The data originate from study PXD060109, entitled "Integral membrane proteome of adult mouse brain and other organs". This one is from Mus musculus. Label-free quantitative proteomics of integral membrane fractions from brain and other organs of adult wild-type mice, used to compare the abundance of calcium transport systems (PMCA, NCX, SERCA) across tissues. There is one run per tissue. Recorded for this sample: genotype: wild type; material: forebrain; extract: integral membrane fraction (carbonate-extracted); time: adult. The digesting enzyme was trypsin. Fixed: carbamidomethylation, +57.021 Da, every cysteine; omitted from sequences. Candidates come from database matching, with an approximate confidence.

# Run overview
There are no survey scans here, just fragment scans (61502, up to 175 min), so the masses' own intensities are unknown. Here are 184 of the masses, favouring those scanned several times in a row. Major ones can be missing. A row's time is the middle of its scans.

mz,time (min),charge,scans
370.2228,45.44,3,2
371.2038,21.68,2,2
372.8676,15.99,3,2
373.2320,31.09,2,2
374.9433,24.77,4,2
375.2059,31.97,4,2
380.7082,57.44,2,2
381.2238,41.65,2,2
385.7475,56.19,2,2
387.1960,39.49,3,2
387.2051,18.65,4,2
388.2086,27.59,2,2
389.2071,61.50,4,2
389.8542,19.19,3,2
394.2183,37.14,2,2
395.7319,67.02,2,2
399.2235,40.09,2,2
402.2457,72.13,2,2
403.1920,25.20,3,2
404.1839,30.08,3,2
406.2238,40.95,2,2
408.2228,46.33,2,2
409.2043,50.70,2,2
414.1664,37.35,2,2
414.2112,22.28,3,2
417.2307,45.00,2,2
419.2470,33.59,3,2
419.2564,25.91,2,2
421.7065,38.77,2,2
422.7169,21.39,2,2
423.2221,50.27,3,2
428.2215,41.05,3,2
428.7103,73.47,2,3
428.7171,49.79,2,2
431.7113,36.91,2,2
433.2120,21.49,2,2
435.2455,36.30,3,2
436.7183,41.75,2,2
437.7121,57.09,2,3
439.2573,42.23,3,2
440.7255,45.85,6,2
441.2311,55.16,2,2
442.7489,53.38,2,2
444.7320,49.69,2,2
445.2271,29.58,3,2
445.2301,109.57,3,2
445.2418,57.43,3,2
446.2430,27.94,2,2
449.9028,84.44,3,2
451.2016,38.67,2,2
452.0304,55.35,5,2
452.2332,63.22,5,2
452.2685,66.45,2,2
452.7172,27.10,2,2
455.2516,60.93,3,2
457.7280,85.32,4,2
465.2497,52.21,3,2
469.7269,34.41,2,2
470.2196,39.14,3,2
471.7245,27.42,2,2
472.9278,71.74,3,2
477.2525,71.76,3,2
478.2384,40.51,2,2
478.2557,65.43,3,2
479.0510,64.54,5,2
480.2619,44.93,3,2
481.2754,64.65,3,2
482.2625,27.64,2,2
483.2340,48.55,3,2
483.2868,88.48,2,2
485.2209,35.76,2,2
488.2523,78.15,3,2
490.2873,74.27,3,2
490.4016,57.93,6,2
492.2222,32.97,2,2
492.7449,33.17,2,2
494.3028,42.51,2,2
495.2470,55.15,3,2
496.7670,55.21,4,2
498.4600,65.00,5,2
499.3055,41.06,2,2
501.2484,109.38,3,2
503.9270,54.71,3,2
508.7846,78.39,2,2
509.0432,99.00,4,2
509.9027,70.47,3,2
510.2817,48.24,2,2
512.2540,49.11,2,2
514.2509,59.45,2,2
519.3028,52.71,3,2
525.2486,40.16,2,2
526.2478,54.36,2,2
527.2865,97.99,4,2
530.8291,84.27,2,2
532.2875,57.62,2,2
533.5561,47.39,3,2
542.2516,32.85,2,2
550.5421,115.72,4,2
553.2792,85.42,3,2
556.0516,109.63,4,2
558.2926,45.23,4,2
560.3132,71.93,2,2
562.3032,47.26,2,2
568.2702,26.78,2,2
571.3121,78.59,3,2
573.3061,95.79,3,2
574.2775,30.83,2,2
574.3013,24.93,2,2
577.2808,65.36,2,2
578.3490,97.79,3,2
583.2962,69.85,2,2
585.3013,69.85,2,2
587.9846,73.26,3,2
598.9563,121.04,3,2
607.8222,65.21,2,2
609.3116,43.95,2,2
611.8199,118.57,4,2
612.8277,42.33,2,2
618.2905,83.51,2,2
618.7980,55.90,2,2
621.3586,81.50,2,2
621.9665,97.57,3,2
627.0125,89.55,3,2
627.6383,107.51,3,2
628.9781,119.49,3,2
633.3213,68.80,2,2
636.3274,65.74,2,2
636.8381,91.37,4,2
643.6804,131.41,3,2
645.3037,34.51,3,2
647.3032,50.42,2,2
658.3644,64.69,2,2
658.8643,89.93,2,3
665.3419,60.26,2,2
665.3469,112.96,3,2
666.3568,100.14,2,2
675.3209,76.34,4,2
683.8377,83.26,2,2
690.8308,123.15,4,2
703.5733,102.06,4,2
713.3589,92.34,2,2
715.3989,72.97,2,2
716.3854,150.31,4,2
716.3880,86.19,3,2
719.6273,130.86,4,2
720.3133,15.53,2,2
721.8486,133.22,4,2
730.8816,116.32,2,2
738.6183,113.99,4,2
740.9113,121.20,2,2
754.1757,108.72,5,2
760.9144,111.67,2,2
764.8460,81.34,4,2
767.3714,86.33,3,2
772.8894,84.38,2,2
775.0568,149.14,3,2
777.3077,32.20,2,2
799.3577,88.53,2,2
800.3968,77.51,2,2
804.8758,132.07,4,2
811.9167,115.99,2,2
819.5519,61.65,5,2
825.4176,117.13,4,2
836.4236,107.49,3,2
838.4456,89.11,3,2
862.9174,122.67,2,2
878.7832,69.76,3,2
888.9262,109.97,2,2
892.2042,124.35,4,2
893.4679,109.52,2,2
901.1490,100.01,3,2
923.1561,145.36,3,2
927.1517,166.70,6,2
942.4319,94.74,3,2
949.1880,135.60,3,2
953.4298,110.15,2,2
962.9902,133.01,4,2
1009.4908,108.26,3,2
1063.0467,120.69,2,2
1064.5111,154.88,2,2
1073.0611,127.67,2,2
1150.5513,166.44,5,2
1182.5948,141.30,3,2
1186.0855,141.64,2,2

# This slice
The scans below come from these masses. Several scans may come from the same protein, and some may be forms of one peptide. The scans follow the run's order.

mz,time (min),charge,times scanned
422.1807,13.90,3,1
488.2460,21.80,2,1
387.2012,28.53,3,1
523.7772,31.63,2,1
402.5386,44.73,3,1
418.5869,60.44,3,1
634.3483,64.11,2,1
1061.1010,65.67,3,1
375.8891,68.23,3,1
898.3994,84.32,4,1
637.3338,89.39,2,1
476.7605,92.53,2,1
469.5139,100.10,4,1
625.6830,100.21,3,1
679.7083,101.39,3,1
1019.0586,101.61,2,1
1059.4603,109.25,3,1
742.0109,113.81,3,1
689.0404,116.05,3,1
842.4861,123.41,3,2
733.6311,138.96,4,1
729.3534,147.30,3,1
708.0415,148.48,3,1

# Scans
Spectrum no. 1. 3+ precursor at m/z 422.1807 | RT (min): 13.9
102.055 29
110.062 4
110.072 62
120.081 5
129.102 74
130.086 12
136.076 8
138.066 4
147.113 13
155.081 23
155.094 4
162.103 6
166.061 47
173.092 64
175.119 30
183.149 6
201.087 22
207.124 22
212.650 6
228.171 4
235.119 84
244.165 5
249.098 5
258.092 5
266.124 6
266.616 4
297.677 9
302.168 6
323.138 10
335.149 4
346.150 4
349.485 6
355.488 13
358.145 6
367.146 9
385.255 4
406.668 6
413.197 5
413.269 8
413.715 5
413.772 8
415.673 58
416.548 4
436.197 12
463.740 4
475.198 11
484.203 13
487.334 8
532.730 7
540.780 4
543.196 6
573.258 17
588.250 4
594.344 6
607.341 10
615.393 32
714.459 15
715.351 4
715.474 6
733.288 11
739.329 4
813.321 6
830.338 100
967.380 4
Top candidate: AEPHPCHTCR
Confidence: very strong, 99%
Source protein: Protein disulfide isomerase Creld1 (Creld1, Q91XD7)
Interpreted peaks: 102.055 [immonium E]; 110.072 [immonium H]; 173.092 [a2]; 175.119 [y1]; 201.087 [b2]; 207.124 [internal PH-CO]; 235.119 [internal PH]; 258.092 [internal PC]; 323.138 [y7³⁺]; 335.149 [y2]; 355.488 [y8³⁺]; 358.145 [y5-H2O²⁺]; 367.146 [y5²⁺]; 406.668 [y6-H2O²⁺]; 415.673 [y6²⁺]; 436.197 [y3]; 475.198 [y7-H2O²⁺]; 484.203 [y7²⁺]; 532.730 [y8²⁺]; 573.258 [y4]; 588.250 [y9-H2O²⁺]; 733.288 [y5]; 830.338 [y6]

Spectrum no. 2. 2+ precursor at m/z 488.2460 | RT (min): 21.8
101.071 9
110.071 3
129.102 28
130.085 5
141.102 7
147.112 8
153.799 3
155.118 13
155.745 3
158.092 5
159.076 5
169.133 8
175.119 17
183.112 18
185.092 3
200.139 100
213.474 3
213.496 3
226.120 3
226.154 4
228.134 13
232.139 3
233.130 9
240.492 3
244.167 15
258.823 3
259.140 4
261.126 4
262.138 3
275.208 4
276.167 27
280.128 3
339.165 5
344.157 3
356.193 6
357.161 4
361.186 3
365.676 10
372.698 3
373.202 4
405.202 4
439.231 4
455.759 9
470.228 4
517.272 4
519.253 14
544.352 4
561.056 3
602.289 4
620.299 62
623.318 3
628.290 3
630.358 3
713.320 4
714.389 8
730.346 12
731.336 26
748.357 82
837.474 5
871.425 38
Top candidate: NLQTNETR
Confidence: very strong, 99%
Source protein: Receptor-type tyrosine-protein phosphatase N2 (Ptprn2, P80560)
Interpreted peaks: 101.071 [immonium Q]; 158.092 [y1-NH3]; 175.119 [y1]; 200.139 [a2]; 228.134 [b2]; 259.140 [y2-NH3]; 276.167 [y2]; 339.165 [b3-NH3]; 344.157 [internal QTN]; 356.193 [b3]; 365.676 [y6-H2O²⁺]; 439.231 [b4-H2O]; 519.253 [y4]; 602.289 [y5-H2O]; 620.299 [y5]; 730.346 [y6-H2O]; 731.336 [y6-NH3]; 748.357 [y6]

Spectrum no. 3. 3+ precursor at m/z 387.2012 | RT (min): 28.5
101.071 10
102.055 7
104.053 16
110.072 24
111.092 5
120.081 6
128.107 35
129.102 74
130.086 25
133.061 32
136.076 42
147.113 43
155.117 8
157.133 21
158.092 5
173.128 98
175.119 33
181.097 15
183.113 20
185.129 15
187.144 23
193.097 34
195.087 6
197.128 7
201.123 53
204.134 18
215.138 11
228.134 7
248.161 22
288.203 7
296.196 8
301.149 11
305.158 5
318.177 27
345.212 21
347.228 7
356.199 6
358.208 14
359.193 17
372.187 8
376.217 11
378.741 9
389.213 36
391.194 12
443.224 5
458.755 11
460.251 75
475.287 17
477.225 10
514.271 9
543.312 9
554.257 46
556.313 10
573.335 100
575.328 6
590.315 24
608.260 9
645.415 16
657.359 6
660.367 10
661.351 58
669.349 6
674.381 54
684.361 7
Top candidate: DQRPGMVQTK
Confidence: very strong, 99%
Source protein: Receptor-type tyrosine-protein phosphatase N2 (Ptprn2, P80560)
Interpreted peaks: 101.071 [immonium Q]; 104.053 [immonium M]; 129.102 [y1-H2O]; 130.086 [y1-NH3]; 147.113 [y1]; 248.161 [y2]; 358.208 [y3-H2O]; 359.193 [y3-NH3]; 372.187 [y7-NH3²⁺]; 376.217 [y3]; 458.755 [y8²⁺]; 475.287 [y4]; 514.271 [y9-NH3²⁺]

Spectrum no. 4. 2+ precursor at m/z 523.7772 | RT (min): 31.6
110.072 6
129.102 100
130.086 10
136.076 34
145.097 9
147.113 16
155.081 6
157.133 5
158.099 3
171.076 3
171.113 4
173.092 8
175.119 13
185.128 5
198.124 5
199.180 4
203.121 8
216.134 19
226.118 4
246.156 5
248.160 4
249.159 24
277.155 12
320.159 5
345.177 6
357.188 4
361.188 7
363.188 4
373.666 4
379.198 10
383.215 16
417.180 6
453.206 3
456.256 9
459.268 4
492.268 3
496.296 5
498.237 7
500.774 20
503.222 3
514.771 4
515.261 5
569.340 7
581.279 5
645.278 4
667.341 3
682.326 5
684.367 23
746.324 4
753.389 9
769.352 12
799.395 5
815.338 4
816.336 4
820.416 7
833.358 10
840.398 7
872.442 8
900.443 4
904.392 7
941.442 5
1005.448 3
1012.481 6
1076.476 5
Top candidate: RAEVLDS(fo)TK
Confidence: strong, 90%
Source protein: Cytochrome b-c1 complex subunit Rieske, mitochondrial (Uqcrfs1, Q9CR68)
Interpreted peaks: 129.102 [y1-H2O]; 130.086 [y1-NH3]; 147.113 [y1]; 248.160 [y2]; 345.177 [y3-H2O]; 357.188 [b3]; 363.188 [y3]; 456.256 [b4]; 514.771 [parent-H2O²⁺]; 515.261 [parent-NH3²⁺]; 569.340 [b5]; 667.341 [b6-NH3]; 684.367 [b6]; 799.395 [b7]; 872.442 [y8-H2O]; 900.443 [b8]

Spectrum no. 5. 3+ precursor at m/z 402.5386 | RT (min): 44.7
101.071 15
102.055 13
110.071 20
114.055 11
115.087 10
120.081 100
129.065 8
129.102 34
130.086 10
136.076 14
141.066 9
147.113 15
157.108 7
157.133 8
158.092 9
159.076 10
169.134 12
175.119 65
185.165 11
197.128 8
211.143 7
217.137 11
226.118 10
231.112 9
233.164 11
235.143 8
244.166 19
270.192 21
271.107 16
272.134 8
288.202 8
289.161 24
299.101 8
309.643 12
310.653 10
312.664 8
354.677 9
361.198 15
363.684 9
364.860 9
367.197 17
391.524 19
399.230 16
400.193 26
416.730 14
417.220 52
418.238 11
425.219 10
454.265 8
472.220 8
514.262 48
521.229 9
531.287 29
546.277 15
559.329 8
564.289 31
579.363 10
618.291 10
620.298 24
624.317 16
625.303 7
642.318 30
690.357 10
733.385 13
Top candidate: RLEDQFQNR
Confidence: very strong, 99%
Source protein: Receptor-type tyrosine-protein phosphatase N2 (Ptprn2, P80560)
Interpreted peaks: 101.071 [immonium Q]; 102.055 [immonium E]; 120.081 [immonium F]; 157.108 [y1-H2O]; 158.092 [y1-NH3]; 175.119 [y1]; 270.192 [b2]; 272.134 [y2-NH3]; 289.161 [y2]; 399.230 [b3]; 400.193 [y3-NH3]; 417.220 [y3]; 514.262 [b4]; 546.277 [y4-H2O]; 564.289 [y4]; 642.318 [b5]

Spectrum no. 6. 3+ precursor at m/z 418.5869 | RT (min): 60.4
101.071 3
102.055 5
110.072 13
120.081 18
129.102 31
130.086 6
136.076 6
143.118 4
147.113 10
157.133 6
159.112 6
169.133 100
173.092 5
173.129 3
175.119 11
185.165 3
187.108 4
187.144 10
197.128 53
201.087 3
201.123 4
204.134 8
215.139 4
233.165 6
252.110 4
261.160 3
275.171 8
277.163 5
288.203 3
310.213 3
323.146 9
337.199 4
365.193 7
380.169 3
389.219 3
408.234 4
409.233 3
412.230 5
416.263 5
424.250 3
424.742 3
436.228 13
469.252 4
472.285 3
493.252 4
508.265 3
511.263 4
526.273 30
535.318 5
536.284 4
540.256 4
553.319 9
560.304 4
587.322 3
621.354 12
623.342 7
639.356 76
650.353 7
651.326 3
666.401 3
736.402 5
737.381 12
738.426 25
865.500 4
Top candidate: KFLQAIHQLR
Confidence: strong, 90%
Source protein: Small conductance calcium-activated potassium channel protein 2 (Kcnn2, P58390) (or a close relative)
Interpreted peaks: 101.071 [immonium Q]; 110.072 [immonium H]; 120.081 [immonium F]; 175.119 [y1]; 277.163 [y4²⁺]; 288.203 [y2]; 416.263 [y3]; 424.742 [y7-NH3²⁺]; 553.319 [y4]; 666.401 [y5]; 865.500 [y7]

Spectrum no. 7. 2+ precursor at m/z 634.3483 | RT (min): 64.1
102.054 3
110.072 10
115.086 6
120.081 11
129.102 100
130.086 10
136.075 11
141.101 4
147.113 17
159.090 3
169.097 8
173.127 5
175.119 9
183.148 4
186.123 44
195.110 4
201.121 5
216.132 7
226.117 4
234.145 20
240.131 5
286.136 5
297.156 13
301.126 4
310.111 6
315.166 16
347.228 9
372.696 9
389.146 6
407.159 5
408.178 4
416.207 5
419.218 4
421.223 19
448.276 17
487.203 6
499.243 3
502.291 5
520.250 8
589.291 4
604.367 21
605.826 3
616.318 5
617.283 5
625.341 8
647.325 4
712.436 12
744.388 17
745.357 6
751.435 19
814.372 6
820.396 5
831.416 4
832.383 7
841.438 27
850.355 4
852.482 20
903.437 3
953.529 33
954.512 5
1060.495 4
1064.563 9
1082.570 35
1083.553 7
Top candidate: GKETTFGVTLSK
Confidence: very strong, 99%
Source protein: Oligodendrocyte-myelin glycoprotein (Omg, Q63912)
Interpreted peaks: 102.054 [immonium E]; 120.081 [immonium F]; 129.102 [y1-H2O]; 130.086 [y1-NH3]; 147.113 [y1]; 169.097 [b2-NH3]; 186.123 [b2]; 216.132 [y2-H2O]; 234.145 [y2]; 297.156 [b3-H2O]; 315.166 [b3]; 347.228 [y3]; 448.276 [y4]; 604.367 [y6]; 625.341 [parent-H2O²⁺]; 751.435 [y7]; 852.482 [y8]; 953.529 [y9]; 1064.563 [y10-H2O]; 1082.570 [y10]
Probable co-eluting peptide: IPHGDPQSLDPPEVSNAK, 3+, precursor 634.32. Ions: 520.250 [b5]; 744.388 [y7]; 745.357 [b7]; 841.438 [y8]

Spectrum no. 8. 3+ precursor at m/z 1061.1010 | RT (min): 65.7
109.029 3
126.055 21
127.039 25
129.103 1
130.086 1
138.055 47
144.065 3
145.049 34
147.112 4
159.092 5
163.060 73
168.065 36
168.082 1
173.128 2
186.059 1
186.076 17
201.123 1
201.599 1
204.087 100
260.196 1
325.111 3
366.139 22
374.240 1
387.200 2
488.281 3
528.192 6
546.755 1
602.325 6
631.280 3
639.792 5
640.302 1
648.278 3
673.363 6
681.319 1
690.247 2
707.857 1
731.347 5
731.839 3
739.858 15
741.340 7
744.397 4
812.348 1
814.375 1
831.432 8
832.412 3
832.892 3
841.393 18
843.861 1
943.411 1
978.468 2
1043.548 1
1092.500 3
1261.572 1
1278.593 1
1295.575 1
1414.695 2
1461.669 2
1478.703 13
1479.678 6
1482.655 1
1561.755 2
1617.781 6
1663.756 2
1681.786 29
Top candidate: SLWN(HexNAc2Hex8)M(ox)SAANNNIK
Confidence: strong, 90%
Source protein: Oligodendrocyte-myelin glycoprotein (Omg, Q63912)
Interpreted peaks: 129.103 [y1-H2O]; 130.086 [y1-NH3]; 138.055 [HexNAc fragment]; 144.065 [HexNAc fragment]; 147.112 [y1]; 159.092 [immonium W]; 168.065 [HexNAc-2H2O]; 173.128 [a2]; 186.076 [HexNAc-H2O]; 201.123 [b2]; 204.087 [HexNAc]; 260.196 [y2]; 366.139 [HexHexNAc]; 374.240 [y3]; 387.200 [b3]; 488.281 [y4]; 528.192 [Hex2HexNAc]; 546.755 [y10²⁺]; 602.325 [y5]; 631.280 [y11-NH3²⁺]; 639.792 [y11²⁺]; 648.278 [b5]; 673.363 [y6]; 739.858 [Y0²⁺]; 744.397 [y7]; 831.432 [y8]; 841.393 [Y1²⁺]; 978.468 [y9]; 1092.500 [y10]; 1261.572 [y11-NH3]; 1278.593 [y11]; 1478.703 [Y0]; 1681.786 [Y1]

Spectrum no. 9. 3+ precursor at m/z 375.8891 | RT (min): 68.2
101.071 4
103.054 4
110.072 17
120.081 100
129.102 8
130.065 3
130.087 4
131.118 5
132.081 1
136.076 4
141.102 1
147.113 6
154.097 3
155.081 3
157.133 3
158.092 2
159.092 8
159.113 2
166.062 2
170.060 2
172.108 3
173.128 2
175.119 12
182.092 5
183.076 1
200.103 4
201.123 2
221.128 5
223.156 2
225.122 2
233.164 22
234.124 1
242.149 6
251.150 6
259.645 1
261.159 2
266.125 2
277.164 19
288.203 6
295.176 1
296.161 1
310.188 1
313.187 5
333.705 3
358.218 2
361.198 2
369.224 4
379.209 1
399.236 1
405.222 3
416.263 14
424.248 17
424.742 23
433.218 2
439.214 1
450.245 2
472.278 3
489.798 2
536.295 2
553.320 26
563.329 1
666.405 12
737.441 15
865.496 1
Against scan 6, this peptide measures about 128.09 Da lighter. Shared peaks include scan 6's y1, y2, y3, y4, y4²⁺, y5 and y7.
Top candidate: FLQAIHQLR
Confidence: very strong, 99%
Source protein: Small conductance calcium-activated potassium channel protein 2 (Kcnn2, P58390) (or a close relative)
Interpreted peaks: 101.071 [immonium Q]; 110.072 [immonium H]; 120.081 [immonium F]; 158.092 [y1-NH3]; 172.108 [internal QA-CO]; 175.119 [y1]; 200.103 [internal QA]; 223.156 [internal IH-CO]; 233.164 [a2]; 242.149 [internal LQ]; 251.150 [internal IH]; 261.159 [b2]; 266.125 [internal HQ]; 277.164 [y4²⁺]; 288.203 [y2]; 313.187 [internal LQA]; 333.705 [y5²⁺]; 369.224 [y6²⁺]; 379.209 [internal IHQ]; 399.236 [y3-NH3]; 416.263 [y3]; 424.742 [y7-NH3²⁺]; 450.245 [internal QAIH]; 489.798 [y8²⁺]; 536.295 [y4-NH3]; 553.320 [y4]; 563.329 [parent²⁺]; 666.405 [y5]; 737.441 [y6]; 865.496 [y7]

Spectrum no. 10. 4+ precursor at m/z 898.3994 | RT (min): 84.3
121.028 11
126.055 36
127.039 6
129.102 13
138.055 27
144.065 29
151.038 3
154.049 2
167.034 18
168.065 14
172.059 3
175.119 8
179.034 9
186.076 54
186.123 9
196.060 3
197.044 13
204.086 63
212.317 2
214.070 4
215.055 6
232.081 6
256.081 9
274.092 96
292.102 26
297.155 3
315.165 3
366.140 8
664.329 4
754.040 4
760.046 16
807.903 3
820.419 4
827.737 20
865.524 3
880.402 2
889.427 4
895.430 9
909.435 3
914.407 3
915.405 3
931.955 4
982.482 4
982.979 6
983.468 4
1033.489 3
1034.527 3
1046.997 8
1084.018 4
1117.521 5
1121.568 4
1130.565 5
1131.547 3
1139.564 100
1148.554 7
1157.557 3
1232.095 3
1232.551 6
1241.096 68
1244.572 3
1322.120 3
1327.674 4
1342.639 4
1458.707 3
Top candidate: GKETTFGVTLSKDTTFSSTDR + O-linked sugar of composition HexNAc2Hex2NeuAc2 (+1312.455 Da) (site open)
Confidence: strong, 90%
Source protein: Oligodendrocyte-myelin glycoprotein (Omg, Q63912)
Interpreted peaks: 138.055 [HexNAc fragment]; 144.065 [HexNAc fragment]; 168.065 [HexNAc-2H2O]; 175.119 [y1]; 186.076 [HexNAc-H2O]; 186.123 [b2]; 204.086 [HexNAc]; 274.092 [NeuAc-H2O]; 292.102 [NeuAc]; 297.155 [b3-H2O]; 315.165 [b3]; 366.140 [HexHexNAc]; 664.329 [b6]; 760.046 [Y0³⁺]; 807.903 [y15²⁺]; 820.419 [b8]; 827.737 [Y1³⁺]; 914.407 [y8]; 915.405 [y8 isotope]; 931.955 [y17²⁺]; 982.482 [y18²⁺]; 982.979 [y18²⁺ isotope]; 1046.997 [y19²⁺]; 1121.568 [b11]; 1139.564 [Y0²⁺]; 1157.557 [y10]; 1241.096 [Y1²⁺]; 1244.572 [y11]; 1458.707 [y13]

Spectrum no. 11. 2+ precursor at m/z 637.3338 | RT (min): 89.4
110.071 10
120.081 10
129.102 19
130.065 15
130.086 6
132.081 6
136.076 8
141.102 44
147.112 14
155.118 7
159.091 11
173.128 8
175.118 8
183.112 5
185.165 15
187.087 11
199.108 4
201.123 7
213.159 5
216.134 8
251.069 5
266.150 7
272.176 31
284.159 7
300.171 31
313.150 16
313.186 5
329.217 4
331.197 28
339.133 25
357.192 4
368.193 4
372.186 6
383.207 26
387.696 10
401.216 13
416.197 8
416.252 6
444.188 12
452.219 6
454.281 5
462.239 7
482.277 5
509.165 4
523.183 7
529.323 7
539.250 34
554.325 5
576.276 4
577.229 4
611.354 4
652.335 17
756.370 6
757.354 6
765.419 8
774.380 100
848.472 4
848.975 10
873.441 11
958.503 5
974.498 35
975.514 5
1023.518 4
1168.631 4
Top candidate: LWTVPTNMPSK
Confidence: very strong, 99%
Source protein: Oligodendrocyte-myelin glycoprotein (Omg, Q63912)
Interpreted peaks: 129.102 [y1-H2O]; 130.086 [y1-NH3]; 147.112 [y1]; 159.091 [immonium W]; 173.128 [internal TV-CO]; 183.112 [internal TV-H2O]; 199.108 [internal PT]; 201.123 [internal TV]; 216.134 [y2-H2O]; 272.176 [a2]; 300.171 [b2]; 313.150 [internal PTN]; 313.186 [y3-H2O]; 331.197 [y3]; 383.207 [b3-H2O]; 387.696 [y7²⁺]; 401.216 [b3]; 444.188 [internal PTNM]; 462.239 [y4]; 482.277 [b4-H2O]; 576.276 [y5]; 756.370 [y7-H2O]; 757.354 [y7-NH3]; 774.380 [y7]; 873.441 [y8]; 974.498 [y9]

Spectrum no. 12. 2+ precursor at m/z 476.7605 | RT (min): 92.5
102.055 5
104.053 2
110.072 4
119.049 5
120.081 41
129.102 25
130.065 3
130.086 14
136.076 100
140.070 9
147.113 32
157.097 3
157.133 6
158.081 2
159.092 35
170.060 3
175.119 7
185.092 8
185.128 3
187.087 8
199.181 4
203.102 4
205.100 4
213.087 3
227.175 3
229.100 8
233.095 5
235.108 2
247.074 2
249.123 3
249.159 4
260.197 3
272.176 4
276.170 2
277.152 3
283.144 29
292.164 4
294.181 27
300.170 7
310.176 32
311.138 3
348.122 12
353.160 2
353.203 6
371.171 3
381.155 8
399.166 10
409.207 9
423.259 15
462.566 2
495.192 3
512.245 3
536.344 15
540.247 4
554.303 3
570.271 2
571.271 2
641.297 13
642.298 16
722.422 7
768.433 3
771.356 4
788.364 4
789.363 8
Top candidate: ETWLIYK
Confidence: very strong, 99%
Source protein: Small conductance calcium-activated potassium channel protein 2 (Kcnn2, P58390) (or a close relative)
Interpreted peaks: 102.055 [a1]; 129.102 [y1-H2O]; 130.086 [y1-NH3]; 136.076 [immonium Y]; 147.113 [y1]; 159.092 [immonium W]; 199.181 [internal LI-CO]; 203.102 [a2]; 213.087 [b2-H2O]; 227.175 [internal LI]; 249.159 [internal IY-CO]; 272.176 [internal WL-CO]; 277.152 [internal IY]; 292.164 [y2-H2O]; 300.170 [internal WL]; 310.176 [y2]; 353.203 [y5-NH3²⁺]; 399.166 [b3-H2O]; 423.259 [y3]; 512.245 [b4-H2O]; 536.344 [y4]; 722.422 [y5]
Probable co-eluting peptide: YFTMDFK, 2+, precursor 476.22. Ions: 294.181 [y2]; 311.138 [b2]; 409.207 [y3]; 540.247 [y4]; 641.297 [y5]; 788.364 [y6]

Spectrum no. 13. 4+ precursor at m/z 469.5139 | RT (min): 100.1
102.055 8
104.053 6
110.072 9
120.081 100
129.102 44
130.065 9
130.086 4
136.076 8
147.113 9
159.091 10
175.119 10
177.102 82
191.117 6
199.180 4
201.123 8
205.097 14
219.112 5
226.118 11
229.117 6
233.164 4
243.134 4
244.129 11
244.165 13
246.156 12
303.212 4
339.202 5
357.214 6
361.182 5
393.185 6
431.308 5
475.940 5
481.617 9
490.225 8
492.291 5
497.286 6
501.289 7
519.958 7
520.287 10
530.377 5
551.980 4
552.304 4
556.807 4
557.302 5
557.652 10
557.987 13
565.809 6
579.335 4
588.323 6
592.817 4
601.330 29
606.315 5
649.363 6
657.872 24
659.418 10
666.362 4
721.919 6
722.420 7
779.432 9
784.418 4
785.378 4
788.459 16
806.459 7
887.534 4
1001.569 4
Top candidate: ALDYALQVNVIEDKRK
Confidence: strong, 90%
Source protein: Arf-GAP with coiled-coil, ANK repeat and PH domain-containing protein 1 (Acap1, Q8K2H4)
Interpreted peaks: 102.055 [immonium E]; 129.102 [y1-H2O]; 130.086 [y1-NH3]; 136.076 [immonium Y]; 147.113 [y1]; 303.212 [y2]; 431.308 [y3]; 501.289 [y8²⁺]; 779.432 [y13-H2O²⁺]; 788.459 [y6]; 887.534 [y7]; 1001.569 [y8]

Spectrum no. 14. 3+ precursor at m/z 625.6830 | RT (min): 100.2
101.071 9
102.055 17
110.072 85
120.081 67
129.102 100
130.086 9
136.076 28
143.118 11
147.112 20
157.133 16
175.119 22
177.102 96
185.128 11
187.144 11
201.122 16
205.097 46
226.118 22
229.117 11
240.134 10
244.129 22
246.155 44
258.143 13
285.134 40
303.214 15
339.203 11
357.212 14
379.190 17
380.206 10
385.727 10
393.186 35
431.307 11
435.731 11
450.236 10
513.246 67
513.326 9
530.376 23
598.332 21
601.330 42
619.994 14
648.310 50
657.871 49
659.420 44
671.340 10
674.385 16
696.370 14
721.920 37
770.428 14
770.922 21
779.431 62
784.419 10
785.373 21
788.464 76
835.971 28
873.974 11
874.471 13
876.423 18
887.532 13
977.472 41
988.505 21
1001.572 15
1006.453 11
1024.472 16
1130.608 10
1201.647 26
Same neutral mass as scan 13, at another charge and at about the same time. The peaks in common include that scan's y1, y2, y3, y6, y7 and y8.
Top candidate: ALDYALQVNVIEDKRK
Confidence: strong, 90%
Source protein: Arf-GAP with coiled-coil, ANK repeat and PH domain-containing protein 1 (Acap1, Q8K2H4)
Interpreted peaks: 101.071 [immonium Q]; 102.055 [immonium E]; 129.102 [y1-H2O]; 130.086 [y1-NH3]; 136.076 [immonium Y]; 147.112 [y1]; 157.133 [a2]; 185.128 [b2]; 303.214 [y2]; 385.727 [y6-H2O²⁺]; 431.307 [y3]; 788.464 [y6]; 874.471 [b8]; 887.532 [y7]; 988.505 [b9]; 1001.572 [y8]

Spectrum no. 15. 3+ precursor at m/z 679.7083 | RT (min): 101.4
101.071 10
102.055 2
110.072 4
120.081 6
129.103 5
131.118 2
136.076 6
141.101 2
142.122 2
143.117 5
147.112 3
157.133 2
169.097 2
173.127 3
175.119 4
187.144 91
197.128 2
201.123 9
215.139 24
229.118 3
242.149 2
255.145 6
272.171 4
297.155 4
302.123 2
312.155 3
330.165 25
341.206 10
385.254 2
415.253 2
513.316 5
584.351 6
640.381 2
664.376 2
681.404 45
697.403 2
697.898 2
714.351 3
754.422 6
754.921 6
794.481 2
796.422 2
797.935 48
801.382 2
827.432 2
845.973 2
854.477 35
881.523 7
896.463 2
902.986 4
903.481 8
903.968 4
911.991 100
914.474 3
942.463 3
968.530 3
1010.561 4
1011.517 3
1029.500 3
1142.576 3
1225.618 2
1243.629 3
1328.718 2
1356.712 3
Top candidate: TLDISNNRLESLPAQLPR
Confidence: very strong, 99%
Source protein: Oligodendrocyte-myelin glycoprotein (Omg, Q63912)
Interpreted peaks: 101.071 [immonium Q]; 102.055 [immonium E]; 141.101 [internal PA-CO]; 169.097 [internal PA]; 173.127 [internal IS-CO]; 175.119 [y1]; 187.144 [a2]; 197.128 [b2-H2O]; 201.123 [internal IS]; 215.139 [b2]; 229.118 [internal LD]; 242.149 [internal QL]; 255.145 [y2-NH3]; 272.171 [y2]; 297.155 [internal PAQ]; 312.155 [b3-H2O]; 330.165 [b3]; 341.206 [y6²⁺]; 385.254 [y3]; 513.316 [y4]; 584.351 [y5]; 640.381 [y11²⁺]; 664.376 [y6-NH3]; 681.404 [y6]; 697.403 [y12²⁺]; 754.422 [y13²⁺]; 754.921 [y13²⁺ isotope]; 794.481 [y7]; 797.935 [y14²⁺]; 845.973 [y15-NH3²⁺]; 854.477 [y15²⁺]; 881.523 [y8]; 896.463 [b8-H2O]; 902.986 [y16-H2O²⁺]; 903.481 [y16-NH3²⁺]; 911.991 [y16²⁺]; 914.474 [b8]; 968.530 [y17²⁺]; 1010.561 [y9]; 1225.618 [b11-H2O]; 1243.629 [b11]; 1328.718 [a12]; 1356.712 [b12]

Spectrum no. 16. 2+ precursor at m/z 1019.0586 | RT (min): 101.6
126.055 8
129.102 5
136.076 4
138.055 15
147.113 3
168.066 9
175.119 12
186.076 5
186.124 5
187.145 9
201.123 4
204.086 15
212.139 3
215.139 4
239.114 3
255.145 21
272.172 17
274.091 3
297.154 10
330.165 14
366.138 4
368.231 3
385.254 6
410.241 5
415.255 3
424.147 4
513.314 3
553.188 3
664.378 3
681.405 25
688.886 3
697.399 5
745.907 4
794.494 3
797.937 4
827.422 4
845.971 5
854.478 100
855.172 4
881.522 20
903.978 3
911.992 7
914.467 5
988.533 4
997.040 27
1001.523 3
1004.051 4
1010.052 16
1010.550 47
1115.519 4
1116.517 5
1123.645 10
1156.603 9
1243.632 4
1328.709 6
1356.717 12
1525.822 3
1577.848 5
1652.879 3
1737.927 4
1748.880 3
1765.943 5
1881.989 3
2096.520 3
Same neutral mass as scan 15, in a different charge state and at about the same time. Shared peaks include scan 15's y4, y6, y7, y8, y12²⁺, y14²⁺, y15²⁺ and y16²⁺.
Top candidate: TLDISNNRLESLPAQLPR
Confidence: very strong, 99%
Source protein: Oligodendrocyte-myelin glycoprotein (Omg, Q63912)
Interpreted peaks: 175.119 [y1]; 187.145 [a2]; 201.123 [internal IS]; 215.139 [b2]; 255.145 [y2-NH3]; 272.172 [y2]; 297.154 [internal PAQ]; 330.165 [b3]; 368.231 [y3-NH3]; 385.254 [y3]; 410.241 [internal LPAQ]; 513.314 [y4]; 664.378 [y6-NH3]; 681.405 [y6]; 688.886 [y12-NH3²⁺]; 697.399 [y12²⁺]; 745.907 [y13-NH3²⁺]; 794.494 [y7]; 797.937 [y14²⁺]; 845.971 [y15-NH3²⁺]; 854.478 [y15²⁺]; 881.522 [y8]; 911.992 [y16²⁺]; 914.467 [b8]; 1010.052 [parent-H2O²⁺]; 1123.645 [y10]; 1156.603 [b10]; 1243.632 [b11]; 1328.709 [a12]; 1356.717 [b12]; 1577.848 [y14-NH3]; 1652.879 [b15]; 1765.943 [b16]

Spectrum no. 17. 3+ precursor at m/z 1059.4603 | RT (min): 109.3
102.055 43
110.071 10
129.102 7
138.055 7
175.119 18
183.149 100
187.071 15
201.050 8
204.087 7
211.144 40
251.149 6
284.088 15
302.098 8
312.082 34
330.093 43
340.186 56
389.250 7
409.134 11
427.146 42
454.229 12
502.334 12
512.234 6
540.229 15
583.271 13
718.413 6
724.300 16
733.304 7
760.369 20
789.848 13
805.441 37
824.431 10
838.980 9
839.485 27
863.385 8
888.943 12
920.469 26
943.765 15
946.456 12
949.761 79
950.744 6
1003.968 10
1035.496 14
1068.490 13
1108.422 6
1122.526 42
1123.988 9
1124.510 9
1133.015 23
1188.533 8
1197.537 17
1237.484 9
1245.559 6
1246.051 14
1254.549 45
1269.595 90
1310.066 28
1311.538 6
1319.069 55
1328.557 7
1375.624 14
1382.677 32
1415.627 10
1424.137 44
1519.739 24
Top candidate: SYPREYGSQEGKHEYDDSSEEQSAEIR
Confidence: weak, 60%
Source protein: Isoform 2 of RNA-binding protein 10 (Rbm10, Q99KG3-2), if the peptide is right
Interpreted peaks: 102.055 [immonium E]; 110.071 [immonium H]; 175.119 [y1]; 760.369 [b13²⁺]; 1068.490 [b9]; 1197.537 [b10]; 1237.484 [b21²⁺]; 1254.549 [b11]; 1328.557 [y23-NH3²⁺]

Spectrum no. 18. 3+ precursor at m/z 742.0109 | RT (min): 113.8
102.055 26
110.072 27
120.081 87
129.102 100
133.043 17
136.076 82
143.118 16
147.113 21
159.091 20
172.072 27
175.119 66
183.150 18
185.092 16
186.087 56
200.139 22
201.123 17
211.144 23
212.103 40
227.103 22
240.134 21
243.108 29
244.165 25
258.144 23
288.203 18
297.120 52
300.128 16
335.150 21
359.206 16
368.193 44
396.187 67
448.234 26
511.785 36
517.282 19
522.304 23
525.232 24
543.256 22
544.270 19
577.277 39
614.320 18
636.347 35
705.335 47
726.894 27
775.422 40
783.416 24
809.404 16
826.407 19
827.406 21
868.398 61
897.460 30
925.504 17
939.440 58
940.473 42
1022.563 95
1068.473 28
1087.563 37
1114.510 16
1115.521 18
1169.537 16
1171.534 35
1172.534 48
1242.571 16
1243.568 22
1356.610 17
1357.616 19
Top candidate: LSGLGADPSADATEAYQELCR
Confidence: very strong, 99%
Source protein: Receptor-type tyrosine-protein phosphatase N2 (Ptprn2, P80560)
Interpreted peaks: 102.055 [immonium E]; 133.043 [immonium C(cam)]; 136.076 [immonium Y]; 175.119 [y1]; 201.123 [b2]; 240.134 [b3-H2O]; 258.144 [b3]; 335.150 [y2]; 448.234 [y3]; 577.277 [y4]; 614.320 [b7]; 705.335 [y5]; 868.398 [y6]; 939.440 [y7]; 1068.473 [y8]; 1169.537 [y9]
Probable co-eluting peptide: NGAGLEPNINAGGCNFNSFLR, 3+, precursor 741.35. Ions: 172.072 [b2]; 243.108 [b3]; 288.203 [y2]; 300.128 [b4]; 522.304 [y4]; 636.347 [y5]; 783.416 [y6]; 897.460 [y7]; 1114.510 [y9]; 1171.534 [y10]; 1242.571 [y11]; 1356.610 [y12]

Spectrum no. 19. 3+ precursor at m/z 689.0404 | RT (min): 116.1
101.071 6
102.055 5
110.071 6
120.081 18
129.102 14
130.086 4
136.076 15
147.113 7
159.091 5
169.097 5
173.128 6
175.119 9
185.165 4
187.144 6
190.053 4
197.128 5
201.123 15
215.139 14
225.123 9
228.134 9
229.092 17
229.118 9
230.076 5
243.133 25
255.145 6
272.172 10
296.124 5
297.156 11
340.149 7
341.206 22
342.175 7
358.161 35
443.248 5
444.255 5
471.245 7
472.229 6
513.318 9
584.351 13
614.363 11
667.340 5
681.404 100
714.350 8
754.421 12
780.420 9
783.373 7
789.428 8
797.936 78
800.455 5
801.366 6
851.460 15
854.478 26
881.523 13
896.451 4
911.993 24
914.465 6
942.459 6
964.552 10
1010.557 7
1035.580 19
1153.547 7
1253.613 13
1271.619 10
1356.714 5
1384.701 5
Against scan 15, the neutral mass is about 28.00 Da heavier. Shared peaks include that scan's y6, y6²⁺, y8, y9, y13²⁺, y14²⁺, y15²⁺ and y16²⁺. Moved by the same mass: scan 15's b2 to 243.133, b3 to 358.161, b8 to 942.459, b11 to 1271.619, b12 to 1384.701.
Top candidate: (fo)-TLDISNNRLESLPAQLPR
Confidence: moderate, 70%
Not ruled out: T(fo)LDISNNRLESLPAQLPR - very weak, 15%
Source protein: Oligodendrocyte-myelin glycoprotein (Omg, Q63912)
Interpreted peaks, assuming the first: 101.071 [immonium Q]; 102.055 [a1]; 169.097 [internal PA]; 173.128 [internal IS-CO]; 175.119 [y1]; 201.123 [internal IS]; 215.139 [a2]; 225.123 [b2-H2O]; 229.092 [internal NN]; 229.118 [internal LD]; 243.133 [b2]; 255.145 [y2-NH3]; 272.172 [y2]; 297.156 [internal PAQ]; 340.149 [b3-H2O]; 341.206 [y6²⁺]; 358.161 [b3]; 443.248 [a4]; 471.245 [b4]; 472.229 [internal SNNR]; 513.318 [y4]; 584.351 [y5]; 681.404 [y6]; 754.421 [y13²⁺]; 789.428 [y14-NH3²⁺]; 797.936 [y14²⁺]; 854.478 [y15²⁺]; 881.523 [y8]; 911.993 [y16²⁺]; 914.465 [a8]; 942.459 [b8]; 1010.557 [y9]; 1253.613 [b11-H2O]; 1271.619 [b11]; 1356.714 [a12]; 1384.701 [b12]

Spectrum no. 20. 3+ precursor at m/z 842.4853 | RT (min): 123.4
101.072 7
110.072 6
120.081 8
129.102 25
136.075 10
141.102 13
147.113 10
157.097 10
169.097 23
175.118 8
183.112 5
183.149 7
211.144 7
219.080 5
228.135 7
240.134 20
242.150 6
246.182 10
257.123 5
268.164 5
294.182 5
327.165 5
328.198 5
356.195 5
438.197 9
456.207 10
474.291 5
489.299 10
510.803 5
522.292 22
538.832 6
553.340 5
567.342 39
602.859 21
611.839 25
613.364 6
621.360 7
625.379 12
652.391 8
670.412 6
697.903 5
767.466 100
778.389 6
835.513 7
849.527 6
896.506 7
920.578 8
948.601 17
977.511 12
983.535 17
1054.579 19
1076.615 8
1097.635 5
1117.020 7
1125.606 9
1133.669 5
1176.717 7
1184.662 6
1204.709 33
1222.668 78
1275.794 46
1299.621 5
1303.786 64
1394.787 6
Top candidate: GVAGALRPLLQGAVPAASEPPVLDVK
Confidence: very strong, 99%
Source protein: Cytochrome b-c1 complex subunit Rieske, mitochondrial (Uqcrfs1, Q9CR68)
Interpreted peaks: 101.072 [immonium Q]; 129.102 [a2]; 141.102 [internal PA-CO]; 147.113 [y1]; 157.097 [b2]; 169.097 [internal PA]; 183.149 [internal PL-CO]; 211.144 [internal PL]; 228.135 [b3]; 240.134 [internal PAA]; 242.150 [internal LQ]; 246.182 [y2]; 257.123 [internal QGA]; 268.164 [internal AVP]; 294.182 [internal PPV]; 327.165 [internal PAAS]; 328.198 [a5]; 356.195 [b5]; 456.207 [internal PAASE]; 474.291 [y4]; 522.292 [internal PPVLD]; 538.832 [b11²⁺]; 567.342 [b12²⁺]; 602.859 [b13²⁺]; 611.839 [y12²⁺]; 621.360 [internal PPVLDV]; 625.379 [b7]; 652.391 [b14²⁺]; 670.412 [y6]; 767.466 [y7]; 835.513 [b9]; 896.506 [y8]; 948.601 [b10]; 983.535 [y9]; 1054.579 [y10]; 1076.615 [y21-H2O²⁺]; 1125.606 [y11]; 1133.669 [b12]; 1176.717 [a13]; 1204.709 [b13]; 1222.668 [y12]; 1275.794 [a14]; 1303.786 [b14]

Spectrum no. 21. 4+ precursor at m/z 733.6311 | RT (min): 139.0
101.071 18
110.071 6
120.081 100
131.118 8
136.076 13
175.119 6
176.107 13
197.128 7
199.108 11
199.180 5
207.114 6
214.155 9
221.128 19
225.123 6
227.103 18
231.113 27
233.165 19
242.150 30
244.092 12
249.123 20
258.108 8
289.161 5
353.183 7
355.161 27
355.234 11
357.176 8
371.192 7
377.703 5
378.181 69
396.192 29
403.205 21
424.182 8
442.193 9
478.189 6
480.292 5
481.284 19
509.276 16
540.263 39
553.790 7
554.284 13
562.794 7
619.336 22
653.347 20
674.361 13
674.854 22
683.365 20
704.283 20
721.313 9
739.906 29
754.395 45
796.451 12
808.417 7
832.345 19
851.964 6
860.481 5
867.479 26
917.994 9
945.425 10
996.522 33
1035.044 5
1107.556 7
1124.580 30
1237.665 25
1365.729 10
Top candidate: FTFIPEQSFDQLLQLQEITLHNNR
Confidence: very strong, 99%
Source protein: Oligodendrocyte-myelin glycoprotein (Omg, Q63912)
Interpreted peaks: 101.071 [immonium Q]; 110.071 [immonium H]; 120.081 [immonium F]; 175.119 [y1]; 199.108 [internal PE-CO]; 214.155 [internal QL-CO]; 221.128 [a2]; 227.103 [internal PE]; 231.113 [b2-H2O]; 242.150 [internal QL]; 244.092 [internal DQ]; 249.123 [b2]; 258.108 [internal EQ]; 289.161 [y2]; 353.183 [internal LQE-H2O]; 355.161 [internal PEQ]; 355.234 [internal QLL]; 357.176 [internal DQL]; 371.192 [internal LQE]; 377.703 [y6²⁺]; 378.181 [b3-H2O]; 396.192 [b3]; 403.205 [y3]; 442.193 [internal PEQS]; 481.284 [a4]; 509.276 [b4]; 540.263 [y4]; 553.790 [y9-H2O²⁺]; 554.284 [y9-NH3²⁺]; 562.794 [y9²⁺]; 619.336 [y10²⁺]; 653.347 [y5]; 674.361 [y11-H2O²⁺]; 674.854 [y11-NH3²⁺]; 683.365 [y11²⁺]; 739.906 [y12²⁺]; 754.395 [y6]; 796.451 [y13²⁺]; 808.417 [y20³⁺]; 851.964 [y14-NH3²⁺]; 860.481 [y14²⁺]; 867.479 [y7]; 917.994 [y15²⁺]; 996.522 [y8]; 1035.044 [y17²⁺]; 1107.556 [y9-NH3]; 1124.580 [y9]; 1237.665 [y10]; 1365.729 [y11]

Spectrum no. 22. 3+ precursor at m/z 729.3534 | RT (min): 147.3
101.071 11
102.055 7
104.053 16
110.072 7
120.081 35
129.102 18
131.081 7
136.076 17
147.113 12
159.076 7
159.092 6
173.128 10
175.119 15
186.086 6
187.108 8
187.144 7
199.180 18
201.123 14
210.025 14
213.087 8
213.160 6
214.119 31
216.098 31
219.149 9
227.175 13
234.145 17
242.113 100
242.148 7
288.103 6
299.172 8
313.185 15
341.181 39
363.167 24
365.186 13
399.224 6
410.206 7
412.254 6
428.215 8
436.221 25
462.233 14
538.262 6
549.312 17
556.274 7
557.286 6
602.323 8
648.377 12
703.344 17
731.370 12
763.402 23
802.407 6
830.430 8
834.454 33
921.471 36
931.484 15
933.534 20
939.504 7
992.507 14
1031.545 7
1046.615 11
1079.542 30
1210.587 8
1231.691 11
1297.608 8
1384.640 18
Top candidate: (fo)-NVVSQFVSSMSASADVLAMSK
Confidence: strong, 85%
Source protein: Cytochrome b-c1 complex subunit Rieske, mitochondrial (Uqcrfs1, Q9CR68)
Interpreted peaks: 101.071 [immonium Q]; 104.053 [immonium M]; 120.081 [immonium F]; 129.102 [y1-H2O]; 131.081 [internal SA-CO]; 147.113 [y1]; 159.076 [internal SA]; 187.108 [internal VS]; 213.160 [internal VL]; 214.119 [a2]; 216.098 [internal SQ]; 234.145 [y2]; 242.113 [b2]; 313.185 [a3]; 341.181 [b3]; 363.167 [internal SQF]; 365.186 [y3]; 399.224 [internal ADVL]; 410.206 [b4-H2O]; 428.215 [b4]; 436.221 [y4]; 462.233 [internal VSQF]; 538.262 [b5-H2O]; 549.312 [y5]; 556.274 [b5]; 648.377 [y6]; 703.344 [b6]; 763.402 [y7]; 802.407 [b7]; 834.454 [y8]; 921.471 [y9]; 992.507 [y10]; 1079.542 [y11]; 1210.587 [y12]; 1297.608 [y13]; 1384.640 [y14]

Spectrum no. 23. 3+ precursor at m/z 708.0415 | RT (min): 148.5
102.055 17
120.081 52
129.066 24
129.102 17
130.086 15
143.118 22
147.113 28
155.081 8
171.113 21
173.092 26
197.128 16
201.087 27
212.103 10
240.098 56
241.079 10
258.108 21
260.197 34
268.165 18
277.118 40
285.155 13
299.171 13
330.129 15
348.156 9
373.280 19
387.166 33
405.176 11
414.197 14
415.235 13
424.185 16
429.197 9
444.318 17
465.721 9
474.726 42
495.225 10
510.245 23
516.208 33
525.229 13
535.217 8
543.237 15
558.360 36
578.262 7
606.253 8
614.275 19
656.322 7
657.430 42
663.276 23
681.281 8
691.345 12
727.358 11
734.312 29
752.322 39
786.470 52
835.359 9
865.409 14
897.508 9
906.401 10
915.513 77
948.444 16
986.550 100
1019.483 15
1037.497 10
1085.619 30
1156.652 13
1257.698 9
Top candidate: EQFEFALTAVAEEVNAILK
Confidence: very strong, 99%
Source protein: Receptor-type tyrosine-protein phosphatase N2 (Ptprn2, P80560)
Interpreted peaks: 102.055 [a1]; 120.081 [immonium F]; 129.102 [y1-H2O]; 130.086 [y1-NH3]; 143.118 [internal AV-CO]; 147.113 [y1]; 155.081 [internal TA-H2O]; 171.113 [internal AV]; 173.092 [internal TA]; 201.087 [internal AE]; 240.098 [b2-H2O]; 241.079 [b2-NH3]; 258.108 [b2]; 260.197 [y2]; 277.118 [internal FE]; 285.155 [internal VNA]; 299.171 [internal NAI]; 330.129 [internal AEE]; 348.156 [internal EFA]; 373.280 [y3]; 387.166 [b3-H2O]; 405.176 [b3]; 414.197 [internal EVNA]; 424.185 [internal FEF]; 429.197 [internal VAEE]; 444.318 [y4]; 495.225 [internal FEFA]; 516.208 [b4-H2O]; 558.360 [y5]; 657.430 [y6]; 663.276 [b5-H2O]; 681.281 [b5]; 734.312 [b6-H2O]; 752.322 [b6]; 786.470 [y7]; 865.409 [b7]; 897.508 [y8-H2O]; 915.513 [y8]; 948.444 [b8-H2O]; 986.550 [y9]; 1019.483 [b9-H2O]; 1037.497 [b9]; 1085.619 [y10]; 1156.652 [y11]; 1257.698 [y12]

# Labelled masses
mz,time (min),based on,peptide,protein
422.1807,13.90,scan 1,AEPHPCHTCR,Creld1
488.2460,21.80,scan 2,NLQTNETR,Ptprn2
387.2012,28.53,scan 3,DQRPGMVQTK,Ptprn2
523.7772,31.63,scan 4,RAEVLDS(fo)TK,Uqcrfs1
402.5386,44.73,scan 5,RLEDQFQNR,Ptprn2
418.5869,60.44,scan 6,KFLQAIHQLR,Kcnn2 (or a close relative)
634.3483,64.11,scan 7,GKETTFGVTLSK,Omg
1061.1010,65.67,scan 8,SLWN(HexNAc2Hex8)M(ox)SAANNNIK,Omg
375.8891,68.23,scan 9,FLQAIHQLR,Kcnn2 (or a close relative)
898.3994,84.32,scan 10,GKETTFGVTLSKDTTFSSTDR with O-linked sugar of composition HexNAc2Hex2NeuAc2 (+1312.455 Da) (unlocalised),Omg
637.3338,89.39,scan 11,LWTVPTNMPSK,Omg
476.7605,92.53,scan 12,ETWLIYK,Kcnn2 (or a close relative)
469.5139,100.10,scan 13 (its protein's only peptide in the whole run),ALDYALQVNVIEDKRK,Acap1 (rests on one peptide)
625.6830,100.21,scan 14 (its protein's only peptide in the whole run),ALDYALQVNVIEDKRK,Acap1 (rests on one peptide)
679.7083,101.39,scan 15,TLDISNNRLESLPAQLPR,Omg
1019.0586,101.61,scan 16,TLDISNNRLESLPAQLPR,Omg
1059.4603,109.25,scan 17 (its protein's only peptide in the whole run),SYPREYGSQEGKHEYDDSSEEQSAEIR (uncertain),"Rbm10, if the peptide is right (rests on one peptide)"
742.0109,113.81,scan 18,LSGLGADPSADATEAYQELCR,Ptprn2
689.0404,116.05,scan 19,(fo)-TLDISNNRLESLPAQLPR (site uncertain),Omg
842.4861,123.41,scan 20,GVAGALRPLLQGAVPAASEPPVLDVK,Uqcrfs1
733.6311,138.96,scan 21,FTFIPEQSFDQLLQLQEITLHNNR,Omg
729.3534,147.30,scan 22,(fo)-NVVSQFVSSMSASADVLAMSK,Uqcrfs1
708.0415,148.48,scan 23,EQFEFALTAVAEEVNAILK,Ptprn2

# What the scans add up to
- Scans 2, 3, 5, 18 and 23: 5 peptides of Receptor-type tyrosine-protein phosphatase N2 (Ptprn2, P80560). These scans cover residues 455-463, 637-657, 880-887 and 969-997 of its 1001 residues.
- Scans 4, 20 and 22: 3 peptides of Cytochrome b-c1 complex subunit Rieske, mitochondrial (Uqcrfs1, Q9CR68). These scans cover residues 21-46, 93-101 and 131-151 of its 274 residues.
- Scans 6, 9 and 12: 3 peptides of Small conductance calcium-activated potassium channel protein 2 (Kcnn2, P58390). These scans cover residues 689-695 and 714-723 of its 839 residues. Each could also come from a close relative.
- Scans 7, 8, 10, 11, 15, 16, 19 and 21: 6 peptides of Oligodendrocyte-myelin glycoprotein (Omg, Q63912). These scans cover residues 82-112, 158-168, 203-226 and 309-329 of its 440 residues.